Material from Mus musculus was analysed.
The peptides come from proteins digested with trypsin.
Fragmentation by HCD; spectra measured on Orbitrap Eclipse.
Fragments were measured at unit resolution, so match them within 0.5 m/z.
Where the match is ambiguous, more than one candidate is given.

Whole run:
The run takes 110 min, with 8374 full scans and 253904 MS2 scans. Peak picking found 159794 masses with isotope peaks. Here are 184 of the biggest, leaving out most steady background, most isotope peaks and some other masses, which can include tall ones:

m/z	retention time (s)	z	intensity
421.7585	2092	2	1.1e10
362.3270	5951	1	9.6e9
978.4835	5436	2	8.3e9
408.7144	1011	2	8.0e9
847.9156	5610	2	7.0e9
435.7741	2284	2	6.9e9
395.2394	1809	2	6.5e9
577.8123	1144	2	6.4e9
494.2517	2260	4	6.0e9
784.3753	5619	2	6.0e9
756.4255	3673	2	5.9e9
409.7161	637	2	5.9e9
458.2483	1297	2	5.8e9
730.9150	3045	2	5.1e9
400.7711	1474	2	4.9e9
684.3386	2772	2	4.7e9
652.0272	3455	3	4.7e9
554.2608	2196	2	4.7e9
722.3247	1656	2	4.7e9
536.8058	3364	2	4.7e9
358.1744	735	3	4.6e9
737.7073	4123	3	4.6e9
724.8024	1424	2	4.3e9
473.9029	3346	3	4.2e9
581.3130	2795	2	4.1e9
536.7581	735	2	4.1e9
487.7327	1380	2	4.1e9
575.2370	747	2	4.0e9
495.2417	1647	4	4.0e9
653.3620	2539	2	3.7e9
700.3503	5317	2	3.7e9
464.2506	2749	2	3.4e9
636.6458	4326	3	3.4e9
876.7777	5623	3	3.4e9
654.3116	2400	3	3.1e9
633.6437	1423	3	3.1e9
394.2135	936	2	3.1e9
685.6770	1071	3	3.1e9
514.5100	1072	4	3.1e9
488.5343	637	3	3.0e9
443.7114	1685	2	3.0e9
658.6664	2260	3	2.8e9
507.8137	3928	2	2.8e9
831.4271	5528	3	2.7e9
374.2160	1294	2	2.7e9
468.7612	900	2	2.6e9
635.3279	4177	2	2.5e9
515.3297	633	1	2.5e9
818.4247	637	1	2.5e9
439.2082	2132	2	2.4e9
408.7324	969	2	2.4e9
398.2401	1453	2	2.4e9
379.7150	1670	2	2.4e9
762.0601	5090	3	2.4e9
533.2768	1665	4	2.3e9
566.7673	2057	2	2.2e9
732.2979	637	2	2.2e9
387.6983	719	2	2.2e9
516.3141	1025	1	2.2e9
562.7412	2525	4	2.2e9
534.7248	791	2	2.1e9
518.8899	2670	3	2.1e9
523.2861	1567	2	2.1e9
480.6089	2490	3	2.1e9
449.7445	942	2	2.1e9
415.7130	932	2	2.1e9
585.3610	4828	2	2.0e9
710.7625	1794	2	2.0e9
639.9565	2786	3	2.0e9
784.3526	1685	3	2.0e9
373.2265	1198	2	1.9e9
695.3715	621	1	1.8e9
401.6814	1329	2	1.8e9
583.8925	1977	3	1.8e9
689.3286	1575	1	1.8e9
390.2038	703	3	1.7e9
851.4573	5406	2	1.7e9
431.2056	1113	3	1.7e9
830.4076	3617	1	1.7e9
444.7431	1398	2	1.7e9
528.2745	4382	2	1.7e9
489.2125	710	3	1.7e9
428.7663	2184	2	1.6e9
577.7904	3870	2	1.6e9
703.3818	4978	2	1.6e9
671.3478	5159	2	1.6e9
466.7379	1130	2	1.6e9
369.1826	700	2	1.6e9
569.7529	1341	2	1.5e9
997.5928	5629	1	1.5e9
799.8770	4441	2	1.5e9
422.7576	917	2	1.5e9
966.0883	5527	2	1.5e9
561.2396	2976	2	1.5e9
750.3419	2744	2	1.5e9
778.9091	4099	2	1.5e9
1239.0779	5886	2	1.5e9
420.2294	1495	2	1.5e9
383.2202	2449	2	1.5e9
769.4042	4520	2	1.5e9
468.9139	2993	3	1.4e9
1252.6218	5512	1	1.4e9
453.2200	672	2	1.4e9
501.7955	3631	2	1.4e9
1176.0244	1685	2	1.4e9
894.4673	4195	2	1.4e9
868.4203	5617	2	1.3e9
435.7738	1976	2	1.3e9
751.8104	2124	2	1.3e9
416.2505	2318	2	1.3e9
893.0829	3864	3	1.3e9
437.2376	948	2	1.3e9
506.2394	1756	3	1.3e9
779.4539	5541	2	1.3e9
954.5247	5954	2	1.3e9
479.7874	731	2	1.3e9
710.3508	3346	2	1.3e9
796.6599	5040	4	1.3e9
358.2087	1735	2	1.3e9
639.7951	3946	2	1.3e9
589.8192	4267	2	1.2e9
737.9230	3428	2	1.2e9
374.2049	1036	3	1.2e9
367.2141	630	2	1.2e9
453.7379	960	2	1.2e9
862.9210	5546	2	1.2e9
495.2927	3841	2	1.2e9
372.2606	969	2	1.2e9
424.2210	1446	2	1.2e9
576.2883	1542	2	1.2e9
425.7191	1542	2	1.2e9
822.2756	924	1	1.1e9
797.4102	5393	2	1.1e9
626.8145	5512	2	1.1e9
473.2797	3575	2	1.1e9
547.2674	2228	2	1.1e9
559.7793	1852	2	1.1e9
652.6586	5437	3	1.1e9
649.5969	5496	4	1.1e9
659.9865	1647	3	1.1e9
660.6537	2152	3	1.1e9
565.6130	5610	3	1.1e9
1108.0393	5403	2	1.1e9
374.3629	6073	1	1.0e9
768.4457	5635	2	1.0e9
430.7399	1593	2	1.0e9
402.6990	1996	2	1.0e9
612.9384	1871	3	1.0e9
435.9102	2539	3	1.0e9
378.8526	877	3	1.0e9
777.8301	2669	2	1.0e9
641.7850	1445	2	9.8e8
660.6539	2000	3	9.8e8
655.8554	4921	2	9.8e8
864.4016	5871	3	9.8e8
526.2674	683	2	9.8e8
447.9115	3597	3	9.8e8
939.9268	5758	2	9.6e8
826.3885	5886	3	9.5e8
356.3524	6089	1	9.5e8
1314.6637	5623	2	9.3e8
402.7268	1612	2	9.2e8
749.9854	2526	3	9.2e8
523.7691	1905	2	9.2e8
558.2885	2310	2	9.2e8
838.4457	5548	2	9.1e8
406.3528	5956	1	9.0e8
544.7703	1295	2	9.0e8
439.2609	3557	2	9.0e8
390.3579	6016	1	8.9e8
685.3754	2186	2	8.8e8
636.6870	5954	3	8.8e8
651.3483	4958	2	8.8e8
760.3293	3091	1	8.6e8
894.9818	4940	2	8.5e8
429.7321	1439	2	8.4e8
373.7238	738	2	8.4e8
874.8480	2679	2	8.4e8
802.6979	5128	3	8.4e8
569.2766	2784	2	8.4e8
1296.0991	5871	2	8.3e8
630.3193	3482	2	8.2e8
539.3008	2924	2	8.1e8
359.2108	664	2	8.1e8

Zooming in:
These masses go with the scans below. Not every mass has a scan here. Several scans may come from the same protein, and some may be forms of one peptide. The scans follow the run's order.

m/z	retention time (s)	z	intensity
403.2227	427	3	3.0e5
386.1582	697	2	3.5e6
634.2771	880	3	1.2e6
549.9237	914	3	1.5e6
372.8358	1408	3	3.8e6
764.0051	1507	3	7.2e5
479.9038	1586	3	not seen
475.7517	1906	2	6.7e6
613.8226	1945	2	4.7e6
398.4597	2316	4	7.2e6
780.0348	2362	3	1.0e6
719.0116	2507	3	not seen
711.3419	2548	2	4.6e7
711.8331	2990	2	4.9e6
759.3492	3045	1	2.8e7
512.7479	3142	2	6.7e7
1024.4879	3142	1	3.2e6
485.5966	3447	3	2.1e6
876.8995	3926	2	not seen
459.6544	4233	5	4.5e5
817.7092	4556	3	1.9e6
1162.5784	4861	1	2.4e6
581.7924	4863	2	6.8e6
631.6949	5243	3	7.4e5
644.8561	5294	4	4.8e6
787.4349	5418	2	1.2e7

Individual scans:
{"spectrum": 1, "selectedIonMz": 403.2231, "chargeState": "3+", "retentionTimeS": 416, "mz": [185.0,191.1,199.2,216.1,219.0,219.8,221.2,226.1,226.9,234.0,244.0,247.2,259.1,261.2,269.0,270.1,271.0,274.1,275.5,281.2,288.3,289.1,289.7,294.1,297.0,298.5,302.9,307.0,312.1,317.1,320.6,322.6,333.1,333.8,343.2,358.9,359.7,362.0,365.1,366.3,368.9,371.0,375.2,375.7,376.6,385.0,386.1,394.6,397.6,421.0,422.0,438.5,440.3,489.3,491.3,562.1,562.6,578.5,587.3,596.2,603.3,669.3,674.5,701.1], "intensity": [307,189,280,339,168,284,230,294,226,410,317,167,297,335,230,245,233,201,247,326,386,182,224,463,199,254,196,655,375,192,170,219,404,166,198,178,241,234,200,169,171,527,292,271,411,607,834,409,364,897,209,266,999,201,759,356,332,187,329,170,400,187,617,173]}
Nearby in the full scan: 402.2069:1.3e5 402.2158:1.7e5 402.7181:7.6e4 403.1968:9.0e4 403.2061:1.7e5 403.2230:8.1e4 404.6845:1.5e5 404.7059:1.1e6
Fragment assignments: {"y3": 343.2, "y4": 440.3, "y6²⁺": 307.0, "y7": 669.3, "y8²⁺": 386.1, "b2": 294.1, "b3²⁺": 191.1, "b4²⁺": 219.8, "b5²⁺": 270.1, "b6": 596.2, "b8²⁺": 385.0, "prec-H2O³⁺": 397.6}
Best hit: RHSGTGATPPVK (confidence 99%)
Source protein: Paired amphipathic helix protein Sin3a (Sin3a, Q60520)

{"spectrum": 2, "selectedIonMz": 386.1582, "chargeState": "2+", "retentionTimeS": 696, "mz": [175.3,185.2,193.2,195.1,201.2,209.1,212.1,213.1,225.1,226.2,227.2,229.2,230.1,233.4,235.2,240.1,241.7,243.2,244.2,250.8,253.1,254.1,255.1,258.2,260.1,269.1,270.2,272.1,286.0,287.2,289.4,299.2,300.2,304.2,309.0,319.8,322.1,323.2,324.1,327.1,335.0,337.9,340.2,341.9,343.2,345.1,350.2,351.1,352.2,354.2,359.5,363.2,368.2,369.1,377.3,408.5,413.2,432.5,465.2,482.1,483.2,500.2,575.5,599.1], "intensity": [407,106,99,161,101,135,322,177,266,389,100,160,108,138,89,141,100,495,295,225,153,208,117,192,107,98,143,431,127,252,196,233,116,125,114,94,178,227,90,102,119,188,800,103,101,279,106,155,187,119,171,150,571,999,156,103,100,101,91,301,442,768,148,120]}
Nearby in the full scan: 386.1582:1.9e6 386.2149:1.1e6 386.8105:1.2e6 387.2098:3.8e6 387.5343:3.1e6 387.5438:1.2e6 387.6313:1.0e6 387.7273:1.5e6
Fragment assignments: {"y2": 243.2, "y3": 340.2, "y4": 500.2, "b3": 272.1, "b3-H2O": 254.1, "prec-H2O²⁺": 377.3}
Best hit: DGVC[+57.0215]PSH (confidence 95%)
Source protein: Zinc-regulated GTPase metalloprotein activator 1 (Zng1, Q8VEH6)

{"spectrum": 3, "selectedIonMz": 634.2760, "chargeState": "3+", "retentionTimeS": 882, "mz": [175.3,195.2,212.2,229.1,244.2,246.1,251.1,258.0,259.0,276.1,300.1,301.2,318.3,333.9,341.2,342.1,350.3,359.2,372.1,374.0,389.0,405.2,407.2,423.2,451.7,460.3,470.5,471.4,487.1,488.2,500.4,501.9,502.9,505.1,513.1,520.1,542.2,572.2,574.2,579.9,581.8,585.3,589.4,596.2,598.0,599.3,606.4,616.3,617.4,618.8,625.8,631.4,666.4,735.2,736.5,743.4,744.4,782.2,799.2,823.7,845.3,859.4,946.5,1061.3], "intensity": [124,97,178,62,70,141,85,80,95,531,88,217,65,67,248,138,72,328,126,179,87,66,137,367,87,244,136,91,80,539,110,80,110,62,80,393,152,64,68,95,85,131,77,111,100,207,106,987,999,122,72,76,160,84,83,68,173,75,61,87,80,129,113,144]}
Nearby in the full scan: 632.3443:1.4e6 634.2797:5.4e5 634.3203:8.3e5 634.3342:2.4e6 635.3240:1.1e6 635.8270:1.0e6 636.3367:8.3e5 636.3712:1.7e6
Fragment assignments: {"y2": 244.2, "y3": 301.2, "y5": 500.4, "y7": 744.4, "y8": 859.4, "y9": 946.5, "y10": 1061.3, "b2": 251.1, "b3": 350.3, "b5²⁺": 276.1, "b6": 666.4, "b6²⁺": 333.9}
Best hit: HIVSNDSSDSDDEAQGPK (confidence 99%)
Source protein: Cytosolic phospholipase A2 (Pla2g4a, P47713)

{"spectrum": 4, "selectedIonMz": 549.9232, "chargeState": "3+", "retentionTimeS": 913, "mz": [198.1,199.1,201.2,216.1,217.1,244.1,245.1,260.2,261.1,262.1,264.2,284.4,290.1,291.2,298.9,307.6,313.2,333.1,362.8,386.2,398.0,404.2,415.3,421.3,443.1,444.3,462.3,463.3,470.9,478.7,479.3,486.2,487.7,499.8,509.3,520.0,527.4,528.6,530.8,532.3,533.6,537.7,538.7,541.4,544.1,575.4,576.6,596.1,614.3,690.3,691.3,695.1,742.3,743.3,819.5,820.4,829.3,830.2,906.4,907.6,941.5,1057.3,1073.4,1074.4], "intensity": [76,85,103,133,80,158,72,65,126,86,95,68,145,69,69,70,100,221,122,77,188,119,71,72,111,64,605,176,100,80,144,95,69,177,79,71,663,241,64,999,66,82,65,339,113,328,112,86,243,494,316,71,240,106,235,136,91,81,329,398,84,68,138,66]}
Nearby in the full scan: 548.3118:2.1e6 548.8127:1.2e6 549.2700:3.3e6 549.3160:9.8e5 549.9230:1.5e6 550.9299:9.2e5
Fragment assignments: {"y2": 262.1, "y3": 333.1, "y4": 462.3, "y5": 575.4, "y6": 690.3, "y7": 819.5, "y8": 906.4, "b2": 244.1, "b5": 527.4, "b5²⁺": 264.2, "b6": 614.3, "b6²⁺": 307.6, "b7": 742.3, "b8": 829.3, "b8²⁺": 415.3, "b10": 1073.4, "b10²⁺": 537.7, "b7-H2O²⁺": 362.8, "b9-H2O²⁺": 470.9, "a2": 216.1, "a3": 313.2, "prec-H2O³⁺": 544.1, "y4 M+1": 463.3, "b7 M+1": 743.3, "y7 M+1": 820.4, "b10 M+1": 1074.4}
Best hit: RSPGESQSEDIEASR (confidence 99%)
Source protein: Ubiquitin-protein ligase E3A (Ube3a, O08759)

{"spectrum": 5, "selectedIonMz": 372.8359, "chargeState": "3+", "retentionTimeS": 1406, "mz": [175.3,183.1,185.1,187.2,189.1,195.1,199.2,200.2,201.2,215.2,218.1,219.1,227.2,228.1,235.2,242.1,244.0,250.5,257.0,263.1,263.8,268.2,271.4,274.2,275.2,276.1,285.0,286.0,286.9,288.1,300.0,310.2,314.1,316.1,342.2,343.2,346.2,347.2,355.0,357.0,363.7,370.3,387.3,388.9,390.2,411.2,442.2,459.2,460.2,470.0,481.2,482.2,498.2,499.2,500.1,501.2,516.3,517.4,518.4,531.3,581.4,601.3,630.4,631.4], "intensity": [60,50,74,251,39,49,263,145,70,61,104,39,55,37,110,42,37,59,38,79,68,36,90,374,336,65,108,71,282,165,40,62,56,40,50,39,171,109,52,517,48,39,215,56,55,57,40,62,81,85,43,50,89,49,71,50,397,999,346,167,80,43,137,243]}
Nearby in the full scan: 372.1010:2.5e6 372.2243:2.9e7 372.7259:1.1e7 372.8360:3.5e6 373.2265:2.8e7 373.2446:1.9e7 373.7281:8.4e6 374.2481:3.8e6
Fragment assignments: {"y3": 387.3, "y4": 516.3, "b3": 310.2, "b4": 470.0, "b5": 601.3}
Best hit: DGHC[+57.0215]MEVIR (confidence 99%)
Source protein: Zinc-regulated GTPase metalloprotein activator 1 (Zng1, Q8VEH6)

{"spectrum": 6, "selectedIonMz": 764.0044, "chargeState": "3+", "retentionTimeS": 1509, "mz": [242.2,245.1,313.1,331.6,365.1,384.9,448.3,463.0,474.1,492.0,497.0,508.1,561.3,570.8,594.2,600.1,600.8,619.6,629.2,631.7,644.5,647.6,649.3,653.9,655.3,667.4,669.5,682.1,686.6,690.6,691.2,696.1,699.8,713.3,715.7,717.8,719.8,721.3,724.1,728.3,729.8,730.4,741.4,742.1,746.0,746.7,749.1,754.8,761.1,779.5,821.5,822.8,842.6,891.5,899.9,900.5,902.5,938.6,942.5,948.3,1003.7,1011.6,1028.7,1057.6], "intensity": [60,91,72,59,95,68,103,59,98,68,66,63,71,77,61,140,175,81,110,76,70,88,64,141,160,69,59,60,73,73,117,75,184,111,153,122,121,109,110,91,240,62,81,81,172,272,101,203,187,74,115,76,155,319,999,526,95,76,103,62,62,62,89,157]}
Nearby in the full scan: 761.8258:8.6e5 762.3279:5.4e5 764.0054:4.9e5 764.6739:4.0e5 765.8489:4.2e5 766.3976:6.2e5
Fragment assignments: {"y4": 448.3, "y6": 713.3, "y8": 942.5, "y9": 1057.6, "y12²⁺": 686.6, "y13²⁺": 729.8, "y14²⁺": 779.5, "y17²⁺": 899.9, "y18³⁺": 653.9, "b2": 245.1, "b4": 492.0, "y16-H2O²⁺": 842.6, "b4-H2O": 474.1}
Best hit: EDSC[+57.0215]PGSVSNTVDTQQHSSVR (confidence 99%)
Source protein: Round spermatid basic protein 1-like (Rsbn1l, D3Z0K6)

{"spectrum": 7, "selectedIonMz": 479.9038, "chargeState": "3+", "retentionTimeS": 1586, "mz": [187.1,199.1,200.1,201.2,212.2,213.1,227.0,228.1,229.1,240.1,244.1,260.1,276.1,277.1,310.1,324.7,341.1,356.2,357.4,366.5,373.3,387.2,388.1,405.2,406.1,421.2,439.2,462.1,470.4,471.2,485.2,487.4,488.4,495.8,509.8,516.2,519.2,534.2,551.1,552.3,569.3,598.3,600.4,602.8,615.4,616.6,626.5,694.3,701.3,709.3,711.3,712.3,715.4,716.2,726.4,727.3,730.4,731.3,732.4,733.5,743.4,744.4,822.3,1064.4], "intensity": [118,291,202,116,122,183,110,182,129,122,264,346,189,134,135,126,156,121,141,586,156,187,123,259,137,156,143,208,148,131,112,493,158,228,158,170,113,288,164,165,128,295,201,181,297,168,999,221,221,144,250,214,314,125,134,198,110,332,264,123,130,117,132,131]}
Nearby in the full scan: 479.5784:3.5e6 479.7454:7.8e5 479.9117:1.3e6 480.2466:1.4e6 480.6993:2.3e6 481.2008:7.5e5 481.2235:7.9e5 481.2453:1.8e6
Fragment assignments: {"y2": 260.1, "y3": 357.4, "y4": 470.4, "y6": 726.4, "b2": 244.1, "b3": 373.3, "b2-NH3": 227.0, "y5 or y10²⁺": 598.3}
Best hit: QDEHSDQQLPLK (confidence 99%)
Source protein: Protein ELYS (Ahctf1, Q8CJF7)

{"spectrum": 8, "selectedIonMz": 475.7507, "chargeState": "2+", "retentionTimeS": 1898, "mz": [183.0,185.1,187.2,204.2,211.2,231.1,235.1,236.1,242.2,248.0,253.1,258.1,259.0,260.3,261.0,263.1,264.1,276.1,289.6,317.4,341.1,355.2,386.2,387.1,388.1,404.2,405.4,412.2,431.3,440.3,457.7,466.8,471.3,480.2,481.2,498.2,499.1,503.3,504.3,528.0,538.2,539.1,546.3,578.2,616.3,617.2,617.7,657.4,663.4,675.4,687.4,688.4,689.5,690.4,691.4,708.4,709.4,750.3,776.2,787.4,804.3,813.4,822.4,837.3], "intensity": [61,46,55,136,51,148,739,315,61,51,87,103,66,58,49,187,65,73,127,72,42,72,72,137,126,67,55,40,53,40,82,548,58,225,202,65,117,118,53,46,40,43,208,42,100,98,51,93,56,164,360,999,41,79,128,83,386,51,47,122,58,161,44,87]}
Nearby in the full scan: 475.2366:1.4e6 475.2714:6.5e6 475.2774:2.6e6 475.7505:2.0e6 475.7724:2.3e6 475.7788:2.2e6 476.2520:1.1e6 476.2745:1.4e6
Fragment assignments: {"y2": 276.1, "y5": 546.3, "y7": 688.4, "y8": 787.4, "b2": 263.1, "b5": 504.3, "b7": 675.4, "b8": 804.3, "y2-H2O": 258.1, "b4-H2O": 387.1, "a2": 235.1, "prec-H2O²⁺": 466.8, "y7 M+1": 689.5}
Best hit: YVAAVNGEK (confidence 98%)
Source protein: Neurite extension and migration factor (Nexmif, Q5DTT1)

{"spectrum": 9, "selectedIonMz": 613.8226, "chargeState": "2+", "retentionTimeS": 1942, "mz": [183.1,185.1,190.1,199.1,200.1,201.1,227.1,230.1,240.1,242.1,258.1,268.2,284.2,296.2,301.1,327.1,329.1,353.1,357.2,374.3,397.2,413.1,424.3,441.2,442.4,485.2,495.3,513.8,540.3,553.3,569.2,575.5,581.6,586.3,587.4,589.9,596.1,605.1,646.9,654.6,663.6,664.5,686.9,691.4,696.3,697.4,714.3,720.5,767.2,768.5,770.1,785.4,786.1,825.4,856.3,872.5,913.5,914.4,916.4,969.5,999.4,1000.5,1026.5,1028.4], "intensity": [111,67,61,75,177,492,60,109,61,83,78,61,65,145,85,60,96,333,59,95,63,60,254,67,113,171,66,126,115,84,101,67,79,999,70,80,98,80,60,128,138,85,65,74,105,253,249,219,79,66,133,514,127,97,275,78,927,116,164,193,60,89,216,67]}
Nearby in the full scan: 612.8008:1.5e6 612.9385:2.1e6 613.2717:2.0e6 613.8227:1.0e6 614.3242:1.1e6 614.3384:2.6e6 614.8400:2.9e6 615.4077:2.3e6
Fragment assignments: {"y3": 374.3, "y5": 586.3, "y6": 714.3, "y7": 785.4, "y8": 856.3, "y9": 913.5, "y10": 1026.5, "y10²⁺": 513.8, "b2": 201.1, "y2-H2O": 242.1, "y3-NH3": 357.2, "y5-NH3": 569.2, "y6-H2O": 696.3, "b2-H2O": 183.1, "b3-H2O": 296.2, "b4-H2O": 353.1, "b5-H2O": 424.3, "b6-H2O": 495.3, "a6": 485.2, "a9": 825.4, "y5 M+1": 587.4, "y9 M+1": 914.4}
Best hit: EALGAAQPDNLK (confidence 99%)
Source protein: Cullin-associated NEDD8-dissociated protein 2 (Cand2, Q6ZQ73)

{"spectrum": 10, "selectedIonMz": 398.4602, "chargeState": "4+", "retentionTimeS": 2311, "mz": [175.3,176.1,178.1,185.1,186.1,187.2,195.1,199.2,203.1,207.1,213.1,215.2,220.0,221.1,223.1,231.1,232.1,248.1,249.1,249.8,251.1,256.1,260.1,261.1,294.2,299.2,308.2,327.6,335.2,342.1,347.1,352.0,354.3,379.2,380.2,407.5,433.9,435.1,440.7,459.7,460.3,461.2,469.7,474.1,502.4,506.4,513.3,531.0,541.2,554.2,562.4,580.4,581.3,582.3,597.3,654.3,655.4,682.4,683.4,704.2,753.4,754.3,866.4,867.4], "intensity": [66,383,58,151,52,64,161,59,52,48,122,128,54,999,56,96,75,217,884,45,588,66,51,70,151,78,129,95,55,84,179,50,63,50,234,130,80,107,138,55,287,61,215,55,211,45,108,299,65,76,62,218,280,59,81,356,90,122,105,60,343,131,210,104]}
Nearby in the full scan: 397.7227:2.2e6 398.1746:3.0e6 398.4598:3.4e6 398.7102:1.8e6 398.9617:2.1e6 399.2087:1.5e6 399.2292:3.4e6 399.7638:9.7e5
Fragment assignments: {"y3": 347.1, "y4": 460.3, "y5": 597.3, "y5²⁺": 299.2, "y6": 654.3, "y6²⁺": 327.6, "y7": 753.4, "y8": 866.4, "y9²⁺": 502.4, "y10²⁺": 531.0, "y11²⁺": 580.4, "y12³⁺": 440.7, "b2": 185.1, "b5-H2O": 513.3, "b9²⁺ or y13³⁺": 469.7, "y4 M+1": 461.2, "y6 M+1": 655.4, "y7 M+1": 754.3, "y8 M+1": 867.4}
Best hit: AISC[+57.0215]VGHLVGHLGDR (confidence 99%)
Source protein: Cullin-associated NEDD8-dissociated protein 2 (Cand2, Q6ZQ73)

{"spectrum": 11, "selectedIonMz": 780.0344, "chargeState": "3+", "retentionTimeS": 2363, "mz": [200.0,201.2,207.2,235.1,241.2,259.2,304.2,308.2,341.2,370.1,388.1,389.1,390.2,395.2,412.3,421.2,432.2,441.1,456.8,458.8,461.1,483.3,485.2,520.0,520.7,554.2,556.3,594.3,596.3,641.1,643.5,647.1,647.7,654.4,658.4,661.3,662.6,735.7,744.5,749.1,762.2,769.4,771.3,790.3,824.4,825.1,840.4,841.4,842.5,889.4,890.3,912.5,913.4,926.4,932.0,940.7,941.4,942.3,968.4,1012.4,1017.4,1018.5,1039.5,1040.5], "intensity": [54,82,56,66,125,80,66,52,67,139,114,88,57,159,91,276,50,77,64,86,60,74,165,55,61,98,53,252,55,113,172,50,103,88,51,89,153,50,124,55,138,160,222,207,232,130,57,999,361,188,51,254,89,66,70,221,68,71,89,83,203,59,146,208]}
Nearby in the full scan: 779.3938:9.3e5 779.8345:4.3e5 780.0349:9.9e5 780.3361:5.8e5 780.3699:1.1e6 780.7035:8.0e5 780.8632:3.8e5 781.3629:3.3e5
Fragment assignments: {"y5": 485.2, "y8": 744.5, "y9": 841.4, "y9²⁺": 421.2, "y10": 912.5, "y10²⁺": 456.8, "y11": 1040.5, "y21²⁺": 940.7, "b2": 259.2, "b3": 388.1, "b10": 941.4, "b11": 1012.4, "y9-NH3": 824.4, "b3-H2O": 370.1, "b4-H2O": 441.1, "a8": 771.3, "y9 M+1": 842.5, "y10 M+1": 913.4}
Best hit: EEEAPGGEAAASQAQAPTSAPGGVR (confidence 99%)
Source protein: DNA polymerase epsilon subunit 4 (Pole4, Q9CQ36)

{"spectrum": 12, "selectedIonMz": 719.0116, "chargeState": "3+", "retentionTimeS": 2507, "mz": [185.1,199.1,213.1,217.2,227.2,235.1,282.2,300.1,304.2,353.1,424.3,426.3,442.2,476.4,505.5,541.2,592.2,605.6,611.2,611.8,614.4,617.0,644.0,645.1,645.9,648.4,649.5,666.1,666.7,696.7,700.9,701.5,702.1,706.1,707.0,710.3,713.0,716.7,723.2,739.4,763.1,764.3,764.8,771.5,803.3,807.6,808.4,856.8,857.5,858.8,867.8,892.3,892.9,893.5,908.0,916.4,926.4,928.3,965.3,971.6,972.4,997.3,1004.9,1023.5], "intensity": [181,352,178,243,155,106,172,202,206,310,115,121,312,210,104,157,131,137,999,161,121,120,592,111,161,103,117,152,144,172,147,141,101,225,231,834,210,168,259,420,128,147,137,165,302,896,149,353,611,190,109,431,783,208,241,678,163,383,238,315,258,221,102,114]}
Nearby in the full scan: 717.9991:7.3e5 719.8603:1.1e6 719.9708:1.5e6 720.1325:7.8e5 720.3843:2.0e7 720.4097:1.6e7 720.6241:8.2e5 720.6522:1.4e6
Fragment assignments: {"y8": 971.6, "y12²⁺": 614.4, "y15²⁺": 764.3, "y16²⁺": 807.6, "y18²⁺": 892.9, "y19²⁺": 928.3, "y20³⁺": 648.4, "b2": 213.1, "b3": 300.1, "b5": 442.2, "b6": 541.2, "b3-H2O": 282.2, "b5-H2O": 424.3, "b9 or y17²⁺": 856.8, "prec-H2O³⁺": 713.0}
Best hit: DPSAAVSDLAGGAAHTESADRR at M+1 (confidence 90%)
Source protein: Protein ELYS (Ahctf1, Q8CJF7)

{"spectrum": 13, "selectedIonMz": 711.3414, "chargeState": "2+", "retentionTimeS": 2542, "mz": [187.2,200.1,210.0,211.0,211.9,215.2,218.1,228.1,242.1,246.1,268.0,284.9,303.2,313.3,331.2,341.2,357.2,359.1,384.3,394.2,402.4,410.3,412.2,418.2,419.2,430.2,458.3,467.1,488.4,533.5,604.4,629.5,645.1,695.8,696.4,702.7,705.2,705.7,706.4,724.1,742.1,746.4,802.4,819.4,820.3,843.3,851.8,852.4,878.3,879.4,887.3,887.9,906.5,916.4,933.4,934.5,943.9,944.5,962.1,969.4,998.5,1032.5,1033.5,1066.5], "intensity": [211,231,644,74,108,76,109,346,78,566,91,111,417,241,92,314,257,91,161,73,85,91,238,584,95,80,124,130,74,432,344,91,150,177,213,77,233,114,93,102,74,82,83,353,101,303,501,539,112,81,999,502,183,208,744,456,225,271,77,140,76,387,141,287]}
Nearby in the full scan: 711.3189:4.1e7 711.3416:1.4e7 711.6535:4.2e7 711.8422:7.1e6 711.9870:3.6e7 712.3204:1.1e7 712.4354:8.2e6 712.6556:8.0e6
Fragment assignments: {"y3": 357.2, "y7": 819.4, "y7²⁺": 410.3, "y8": 906.5, "y9": 1066.5, "y7-NH3": 802.4, "b9-H2O": 916.4, "y7 M+1": 820.3}
Best hit: AGLNC[+57.0215]STETMPIK (confidence 90%)
Source protein: Eukaryotic translation initiation factor 2 subunit 1 (Eif2s1, Q6ZWX6)

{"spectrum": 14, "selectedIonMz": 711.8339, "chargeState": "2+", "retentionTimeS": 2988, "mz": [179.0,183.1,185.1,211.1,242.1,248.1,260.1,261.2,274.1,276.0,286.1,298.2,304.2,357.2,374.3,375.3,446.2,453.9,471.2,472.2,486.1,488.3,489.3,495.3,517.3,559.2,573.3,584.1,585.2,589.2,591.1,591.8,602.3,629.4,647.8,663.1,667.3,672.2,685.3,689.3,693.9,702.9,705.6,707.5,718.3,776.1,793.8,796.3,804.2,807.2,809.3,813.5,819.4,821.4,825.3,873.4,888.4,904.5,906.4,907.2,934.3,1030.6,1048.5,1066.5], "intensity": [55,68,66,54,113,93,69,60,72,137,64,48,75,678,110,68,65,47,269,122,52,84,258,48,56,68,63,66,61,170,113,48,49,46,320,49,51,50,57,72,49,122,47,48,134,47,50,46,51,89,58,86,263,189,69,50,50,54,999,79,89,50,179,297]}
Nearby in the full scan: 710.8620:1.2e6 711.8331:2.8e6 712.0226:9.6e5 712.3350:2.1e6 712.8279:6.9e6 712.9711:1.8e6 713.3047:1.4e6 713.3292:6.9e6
Compared with scan 13, this peptide measures about 0.98 Da heavier. The peaks in common include that scan's y3, y7, y8 and y9.
Fragment assignments: {"y2": 260.1, "y3": 357.2, "y4": 488.3, "y5": 589.2, "y6": 718.3, "y7": 819.4, "y8": 906.4, "y9": 1066.5, "y11²⁺": 647.8, "b3": 242.1, "y4-NH3": 471.2, "y8-H2O": 888.4, "y9-H2O": 1048.5, "a5": 489.3, "prec-H2O²⁺": 702.9}
Best hit: AGLN[+0.9840]C[+57.0215]STETMPIK (confidence 98%)
Source protein: Eukaryotic translation initiation factor 2 subunit 1 (Eif2s1, Q6ZWX6)

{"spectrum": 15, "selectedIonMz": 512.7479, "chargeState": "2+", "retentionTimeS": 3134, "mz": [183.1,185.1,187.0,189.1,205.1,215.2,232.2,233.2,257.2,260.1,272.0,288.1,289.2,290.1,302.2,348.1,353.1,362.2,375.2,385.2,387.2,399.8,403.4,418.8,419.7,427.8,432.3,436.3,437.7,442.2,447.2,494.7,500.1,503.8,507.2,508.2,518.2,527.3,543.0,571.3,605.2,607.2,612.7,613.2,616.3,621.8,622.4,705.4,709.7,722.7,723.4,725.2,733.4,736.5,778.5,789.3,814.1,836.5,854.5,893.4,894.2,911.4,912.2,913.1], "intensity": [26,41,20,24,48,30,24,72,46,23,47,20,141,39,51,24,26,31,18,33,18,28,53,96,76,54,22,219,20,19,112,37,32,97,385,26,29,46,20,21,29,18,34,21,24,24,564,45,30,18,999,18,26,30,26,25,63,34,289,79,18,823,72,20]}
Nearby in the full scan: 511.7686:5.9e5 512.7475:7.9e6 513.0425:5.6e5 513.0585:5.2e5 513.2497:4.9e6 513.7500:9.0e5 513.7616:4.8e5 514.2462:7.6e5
Fragment assignments: {"y2": 232.2, "y3": 289.2, "y4": 436.3, "y5": 507.2, "y6": 622.4, "y7": 723.4, "y8": 854.5, "y8²⁺": 427.8, "y9": 911.4, "b3": 302.2, "b4": 403.4, "b5": 518.2, "b7": 736.5, "y2-NH3": 215.2, "y7-H2O": 705.4, "y8-H2O": 836.5, "y8-H2O²⁺": 418.8, "y9-H2O": 893.4, "y9-H2O²⁺": 447.2, "b4-H2O": 385.2, "b6-H2O": 571.3, "prec-H2O²⁺": 503.8, "y5 M+1": 508.2, "y9-H2O M+1": 894.2, "y9 M+1": 912.2}
Best hit: LGMTDAFGGR (confidence 99%)
Source protein: Serpin B6 (Serpinb6, Q60854)

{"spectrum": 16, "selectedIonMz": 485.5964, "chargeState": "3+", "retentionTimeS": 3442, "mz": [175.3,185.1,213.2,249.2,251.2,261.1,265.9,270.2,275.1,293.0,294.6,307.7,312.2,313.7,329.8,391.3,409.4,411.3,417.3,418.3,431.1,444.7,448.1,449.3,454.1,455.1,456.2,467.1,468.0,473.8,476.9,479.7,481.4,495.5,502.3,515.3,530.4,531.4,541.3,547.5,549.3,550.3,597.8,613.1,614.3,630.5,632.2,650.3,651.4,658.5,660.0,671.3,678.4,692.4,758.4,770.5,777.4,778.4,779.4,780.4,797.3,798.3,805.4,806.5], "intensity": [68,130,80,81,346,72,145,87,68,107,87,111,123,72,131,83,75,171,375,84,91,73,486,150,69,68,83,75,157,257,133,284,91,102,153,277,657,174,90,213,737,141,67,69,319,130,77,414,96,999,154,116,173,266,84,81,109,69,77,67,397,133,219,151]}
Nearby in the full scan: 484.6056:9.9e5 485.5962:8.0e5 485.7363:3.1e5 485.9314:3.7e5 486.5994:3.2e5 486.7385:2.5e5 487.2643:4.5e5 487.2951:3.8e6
Fragment assignments: {"y3": 391.3, "y4": 448.1, "y5": 549.3, "y5²⁺": 275.1, "y6": 650.3, "y7": 797.3, "b2": 270.2, "b3": 417.3, "b4": 530.4, "b4²⁺": 265.9, "b5": 658.5, "b5²⁺": 329.8, "b6": 805.4, "y7-H2O": 779.4, "prec-H2O³⁺": 479.7, "b3 M+1": 418.3, "y4 M+1": 449.3, "b4 M+1": 531.4, "y5 M+1": 550.3, "y6 M+1": 651.4, "y7 M+1": 798.3}
Best hit: RLFLQFTTGTDR (confidence 99%)
Source protein: Ubiquitin-protein ligase E3A (Ube3a, O08759)

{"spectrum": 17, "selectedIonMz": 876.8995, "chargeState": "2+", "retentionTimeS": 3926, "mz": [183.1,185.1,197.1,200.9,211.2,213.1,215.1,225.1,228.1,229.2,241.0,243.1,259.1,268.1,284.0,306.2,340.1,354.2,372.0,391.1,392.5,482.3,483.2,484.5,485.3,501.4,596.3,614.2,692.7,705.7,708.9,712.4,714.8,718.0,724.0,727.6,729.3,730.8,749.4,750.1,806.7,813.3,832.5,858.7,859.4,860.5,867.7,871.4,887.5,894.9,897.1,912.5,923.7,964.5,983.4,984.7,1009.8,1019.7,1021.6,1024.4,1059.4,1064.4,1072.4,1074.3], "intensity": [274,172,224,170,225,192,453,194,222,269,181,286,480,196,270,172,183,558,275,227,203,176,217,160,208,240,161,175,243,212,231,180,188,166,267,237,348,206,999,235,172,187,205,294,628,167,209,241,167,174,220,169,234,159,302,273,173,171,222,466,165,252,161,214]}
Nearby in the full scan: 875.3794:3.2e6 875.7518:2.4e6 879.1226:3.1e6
Fragment assignments: {"y3": 391.1, "y7": 749.4, "y9": 1024.4, "b2": 243.1, "b3": 372.0, "b5": 614.2, "b6": 729.3, "b2-H2O": 225.1, "b3-H2O": 354.2, "b4-H2O": 483.2, "b5-H2O": 596.3, "a2": 215.1}
Best hit: ELEELDFQGATEESR (confidence 99%)
Source protein: Serpin B6 (Serpinb6, Q60854)

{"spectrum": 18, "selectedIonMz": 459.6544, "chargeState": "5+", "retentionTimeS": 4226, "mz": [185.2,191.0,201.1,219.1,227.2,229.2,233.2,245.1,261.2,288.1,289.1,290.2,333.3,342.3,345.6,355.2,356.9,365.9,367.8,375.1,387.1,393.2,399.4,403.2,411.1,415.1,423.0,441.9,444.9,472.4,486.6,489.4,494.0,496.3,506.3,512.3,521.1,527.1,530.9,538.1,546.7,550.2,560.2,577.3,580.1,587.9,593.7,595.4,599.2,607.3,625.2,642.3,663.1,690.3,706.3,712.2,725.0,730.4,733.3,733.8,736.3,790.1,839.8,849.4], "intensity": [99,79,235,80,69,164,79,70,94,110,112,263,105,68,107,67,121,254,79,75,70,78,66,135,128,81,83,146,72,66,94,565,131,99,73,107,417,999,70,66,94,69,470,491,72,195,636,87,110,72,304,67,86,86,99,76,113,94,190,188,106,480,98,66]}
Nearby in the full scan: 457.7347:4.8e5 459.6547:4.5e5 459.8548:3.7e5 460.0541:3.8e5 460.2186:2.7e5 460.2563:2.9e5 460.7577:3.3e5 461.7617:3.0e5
Fragment assignments: {"y3": 393.2, "y4": 506.3, "y6": 730.4, "y6²⁺": 365.9, "y10²⁺": 625.2, "y11²⁺": 690.3, "y12²⁺": 733.3, "y12³⁺": 489.4, "y13²⁺": 790.1, "y13³⁺": 527.1, "y14²⁺": 839.8, "y14³⁺": 560.2, "b3": 290.2, "b4": 403.2, "y7-H2O": 849.4, "y15³⁺ or y5": 593.7}
Best hit: AAFLLTVLSERPEHHSLAFR (confidence 99%)
Source protein: Zinc finger SWIM domain-containing protein 8 (Zswim8, Q3UHH1)

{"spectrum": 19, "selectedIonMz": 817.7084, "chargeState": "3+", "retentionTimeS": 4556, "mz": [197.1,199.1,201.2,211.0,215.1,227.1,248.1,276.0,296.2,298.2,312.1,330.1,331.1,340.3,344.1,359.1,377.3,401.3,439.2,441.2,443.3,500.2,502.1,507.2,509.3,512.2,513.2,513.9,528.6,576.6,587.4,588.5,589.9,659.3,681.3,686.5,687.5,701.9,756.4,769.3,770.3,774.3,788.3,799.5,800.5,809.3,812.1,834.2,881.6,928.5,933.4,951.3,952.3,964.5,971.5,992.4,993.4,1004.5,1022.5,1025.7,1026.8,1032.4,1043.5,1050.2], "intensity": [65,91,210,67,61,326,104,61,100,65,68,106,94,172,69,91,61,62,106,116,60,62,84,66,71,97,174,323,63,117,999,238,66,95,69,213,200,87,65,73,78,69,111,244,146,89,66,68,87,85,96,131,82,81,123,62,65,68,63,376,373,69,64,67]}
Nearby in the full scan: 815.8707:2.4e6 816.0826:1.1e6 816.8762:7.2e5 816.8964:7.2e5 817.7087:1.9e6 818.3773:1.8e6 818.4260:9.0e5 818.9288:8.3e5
Fragment assignments: {"y2": 248.1, "y3": 377.3, "y5": 587.4, "y6": 686.5, "y7": 799.5, "y8": 928.5, "y9": 1025.7, "b2": 201.2, "b3": 330.1, "b4": 401.3, "b6": 659.3, "b7": 788.3, "b8": 951.3, "b9": 1022.5, "b10²⁺": 576.6, "y3-H2O": 359.1, "b3-H2O": 312.1, "b5-H2O": 512.2, "b7-H2O": 770.3, "b9-H2O": 1004.5, "b8-H2O or b16²⁺": 933.4, "y5 M+1": 588.5, "y7 M+1": 800.5, "b8 M+1": 952.3}
Best hit: TVEAEEEYAEDC[+57.0215]PELVPIETK (confidence 99%)
Source protein: Zinc-regulated GTPase metalloprotein activator 1 (Zng1, Q8VEH6)

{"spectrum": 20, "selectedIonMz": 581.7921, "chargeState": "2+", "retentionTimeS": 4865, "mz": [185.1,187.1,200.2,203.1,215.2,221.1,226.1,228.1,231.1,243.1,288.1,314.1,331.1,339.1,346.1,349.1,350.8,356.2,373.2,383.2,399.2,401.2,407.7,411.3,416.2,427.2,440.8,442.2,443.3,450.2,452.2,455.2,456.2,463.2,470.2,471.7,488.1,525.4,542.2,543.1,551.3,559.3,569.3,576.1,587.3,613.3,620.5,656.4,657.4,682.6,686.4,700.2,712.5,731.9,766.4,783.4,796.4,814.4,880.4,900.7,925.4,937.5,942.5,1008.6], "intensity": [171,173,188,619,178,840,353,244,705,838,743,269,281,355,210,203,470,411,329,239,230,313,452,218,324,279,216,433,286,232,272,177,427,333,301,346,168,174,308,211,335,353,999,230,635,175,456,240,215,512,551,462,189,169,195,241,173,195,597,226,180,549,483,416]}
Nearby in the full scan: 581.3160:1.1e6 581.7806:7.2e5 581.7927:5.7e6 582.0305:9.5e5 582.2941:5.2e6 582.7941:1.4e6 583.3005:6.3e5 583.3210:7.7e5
Fragment assignments: {"y2": 221.1, "y3": 349.1, "y4": 463.2, "b2": 231.1, "b3": 288.1, "b4": 401.2, "b6": 587.3, "b8": 814.4, "b9": 942.5, "y3-H2O": 331.1, "b4-H2O": 383.2, "b5-H2O": 470.2, "b6-H2O": 569.3, "b8-H2O": 796.4, "b9-NH3": 925.4, "a2 or y2-H2O": 203.1}
Best hit: TEGLSVLNQAM (confidence 99%)
Source protein: Eukaryotic translation initiation factor 2 subunit 1 (Eif2s1, Q6ZWX6)

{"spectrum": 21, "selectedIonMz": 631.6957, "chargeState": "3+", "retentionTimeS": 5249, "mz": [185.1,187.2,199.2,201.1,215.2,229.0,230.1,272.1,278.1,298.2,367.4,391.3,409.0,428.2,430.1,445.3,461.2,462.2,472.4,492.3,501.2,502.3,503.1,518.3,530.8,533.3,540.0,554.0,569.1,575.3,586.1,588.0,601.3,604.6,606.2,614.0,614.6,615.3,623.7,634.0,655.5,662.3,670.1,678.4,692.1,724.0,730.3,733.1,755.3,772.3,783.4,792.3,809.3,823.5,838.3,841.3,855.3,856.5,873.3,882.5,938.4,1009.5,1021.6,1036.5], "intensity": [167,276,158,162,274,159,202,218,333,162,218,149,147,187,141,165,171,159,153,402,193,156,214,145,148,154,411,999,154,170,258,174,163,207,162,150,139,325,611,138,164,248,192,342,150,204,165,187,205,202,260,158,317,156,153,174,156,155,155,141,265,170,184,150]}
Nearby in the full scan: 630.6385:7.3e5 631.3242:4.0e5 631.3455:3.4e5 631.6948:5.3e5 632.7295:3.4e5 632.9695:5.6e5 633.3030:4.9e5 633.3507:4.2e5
Fragment assignments: {"y4": 430.1, "b2": 187.2, "b10²⁺": 530.8, "b12²⁺": 623.7, "a3": 230.1}
Best hit: SVALSNRFQGGKAFGLLK (confidence 80%); or other (confidence 20%)
Source protein: Allograft inflammatory factor 1-like (Aif1l, Q9EQX4), if the peptide is right

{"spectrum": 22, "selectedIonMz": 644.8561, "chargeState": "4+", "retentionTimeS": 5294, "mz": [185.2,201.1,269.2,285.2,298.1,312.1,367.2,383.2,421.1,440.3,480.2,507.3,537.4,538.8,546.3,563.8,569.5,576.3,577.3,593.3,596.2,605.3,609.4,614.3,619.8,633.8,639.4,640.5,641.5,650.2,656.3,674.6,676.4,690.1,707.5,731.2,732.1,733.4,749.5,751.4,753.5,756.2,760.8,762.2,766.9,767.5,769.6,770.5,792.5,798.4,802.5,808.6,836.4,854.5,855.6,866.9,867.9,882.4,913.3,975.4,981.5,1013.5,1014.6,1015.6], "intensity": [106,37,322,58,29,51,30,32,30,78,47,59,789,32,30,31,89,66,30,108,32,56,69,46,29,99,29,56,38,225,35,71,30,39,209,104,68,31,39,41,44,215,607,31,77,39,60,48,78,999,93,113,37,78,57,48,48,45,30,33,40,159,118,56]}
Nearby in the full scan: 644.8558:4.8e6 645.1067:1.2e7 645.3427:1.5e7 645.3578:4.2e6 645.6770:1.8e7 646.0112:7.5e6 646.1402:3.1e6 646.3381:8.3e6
Fragment assignments: {"y5": 569.5, "y7": 753.5, "y8": 854.5, "y11²⁺": 650.2, "y13²⁺": 756.2, "y20³⁺": 760.8, "y21³⁺": 798.4, "b2": 185.2, "b3": 298.1, "y12²⁺ or b7-H2O": 707.5}
Best hit: ALISSRPDLLPDFHC[+57.0215]TLAPALIR (confidence 99%)
Source protein: Cullin-associated NEDD8-dissociated protein 2 (Cand2, Q6ZQ73)

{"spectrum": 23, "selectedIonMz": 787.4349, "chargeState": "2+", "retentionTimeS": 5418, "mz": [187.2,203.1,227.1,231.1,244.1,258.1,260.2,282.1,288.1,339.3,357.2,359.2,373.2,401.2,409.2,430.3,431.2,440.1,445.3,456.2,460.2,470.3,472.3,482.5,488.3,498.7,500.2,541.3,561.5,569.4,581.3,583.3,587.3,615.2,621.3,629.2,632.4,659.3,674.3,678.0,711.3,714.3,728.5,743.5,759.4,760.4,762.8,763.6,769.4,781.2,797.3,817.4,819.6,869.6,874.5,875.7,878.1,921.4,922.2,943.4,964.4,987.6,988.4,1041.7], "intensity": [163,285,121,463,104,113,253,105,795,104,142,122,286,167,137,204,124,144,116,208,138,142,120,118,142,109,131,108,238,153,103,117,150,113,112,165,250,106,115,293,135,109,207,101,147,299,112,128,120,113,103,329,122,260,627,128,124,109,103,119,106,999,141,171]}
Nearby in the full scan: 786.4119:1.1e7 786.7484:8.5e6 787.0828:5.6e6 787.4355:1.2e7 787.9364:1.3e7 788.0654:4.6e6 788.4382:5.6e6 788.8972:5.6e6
Relative to scan 20, this peptide measures about 411.29 Da heavier. Recurring here: scan 20's b2, b3, b4 and b6. Moved by the same mass: scan 20's y2 to 632.4 (y6 here), y3 to 760.4 (y7 here), y4 to 874.5 (y8 here).
Fragment assignments: {"y3": 359.2, "y4": 430.3, "y6": 632.4, "y7": 760.4, "y8": 874.5, "y9": 987.6, "b2": 231.1, "b3": 288.1, "b4": 401.2, "b5": 488.3, "b6": 587.3, "b5-H2O": 470.3, "b6-H2O": 569.4, "a2": 203.1, "a4": 373.2, "a5": 460.2, "a3 or y2": 260.2, "y8 M+1": 875.7}
Best hit: TEGLSVLNQAMAVIK (confidence 99%)
Source protein: Eukaryotic translation initiation factor 2 subunit 1 (Eif2s1, Q6ZWX6)

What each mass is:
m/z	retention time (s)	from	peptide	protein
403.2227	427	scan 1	RHSGTGATPPVK	Sin3a
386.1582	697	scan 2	DGVC[+57.0215]PSH	Zng1
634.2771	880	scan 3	HIVSNDSSDSDDEAQGPK	Pla2g4a
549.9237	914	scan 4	RSPGESQSEDIEASR	Ube3a
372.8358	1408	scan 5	DGHC[+57.0215]MEVIR	Zng1
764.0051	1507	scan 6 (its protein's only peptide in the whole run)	EDSC[+57.0215]PGSVSNTVDTQQHSSVR	Rsbn1l (rests on one peptide)
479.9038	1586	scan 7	QDEHSDQQLPLK	Ahctf1
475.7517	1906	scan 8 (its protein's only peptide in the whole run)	YVAAVNGEK	Nexmif (rests on one peptide)
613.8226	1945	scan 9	EALGAAQPDNLK	Cand2
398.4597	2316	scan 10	AISC[+57.0215]VGHLVGHLGDR	Cand2
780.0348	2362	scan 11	EEEAPGGEAAASQAQAPTSAPGGVR	Pole4
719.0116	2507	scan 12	DPSAAVSDLAGGAAHTESADRR at M+1	Ahctf1
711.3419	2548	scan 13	AGLNC[+57.0215]STETMPIK	Eif2s1
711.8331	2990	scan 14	AGLN[+0.9840]C[+57.0215]STETMPIK	Eif2s1
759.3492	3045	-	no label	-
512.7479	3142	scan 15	LGMTDAFGGR	Serpinb6
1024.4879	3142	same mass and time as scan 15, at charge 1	LGMTDAFGGR	Serpinb6
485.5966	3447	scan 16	RLFLQFTTGTDR	Ube3a
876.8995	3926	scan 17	ELEELDFQGATEESR	Serpinb6
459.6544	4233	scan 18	AAFLLTVLSERPEHHSLAFR	Zswim8
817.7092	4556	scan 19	TVEAEEEYAEDC[+57.0215]PELVPIETK	Zng1
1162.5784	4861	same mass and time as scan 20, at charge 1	TEGLSVLNQAM	Eif2s1
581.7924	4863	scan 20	TEGLSVLNQAM	Eif2s1
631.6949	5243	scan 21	SVALSNRFQGGKAFGLLK (uncertain)	Aif1l, if the peptide is right
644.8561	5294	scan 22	ALISSRPDLLPDFHC[+57.0215]TLAPALIR	Cand2
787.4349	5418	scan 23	TEGLSVLNQAMAVIK	Eif2s1

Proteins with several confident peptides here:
- Scans 2, 5 and 19: 3 peptides of Zinc-regulated GTPase metalloprotein activator 1 (Zng1, Q8VEH6). These scans cover residues 7-27, 304-312 and 387-393 of its 393 residues.
- Scans 4 and 16: 2 peptides of Ubiquitin-protein ligase E3A (Ube3a, O08759). These scans cover residues 7-21 and 798-809 of its 870 residues.
- Scans 7 and 12: 2 peptides of Protein ELYS (Ahctf1, Q8CJF7). These scans cover residues 1907-1918 and 2036-2057 of its 2243 residues.
- Scans 9, 10 and 22: 3 peptides of Cullin-associated NEDD8-dissociated protein 2 (Cand2, Q6ZQ73). These scans cover residues 360-382, 590-604 and 919-930 of its 1235 residues.
- Scans 13, 14, 20 and 23: 3 peptides of Eukaryotic translation initiation factor 2 subunit 1 (Eif2s1, Q6ZWX6). These scans cover residues 214-226 and 245-259 of its 315 residues.
- Scans 15 and 17: 2 peptides of Serpin B6 (Serpinb6, Q60854). These scans cover residues 119-133 and 291-300 of its 378 residues.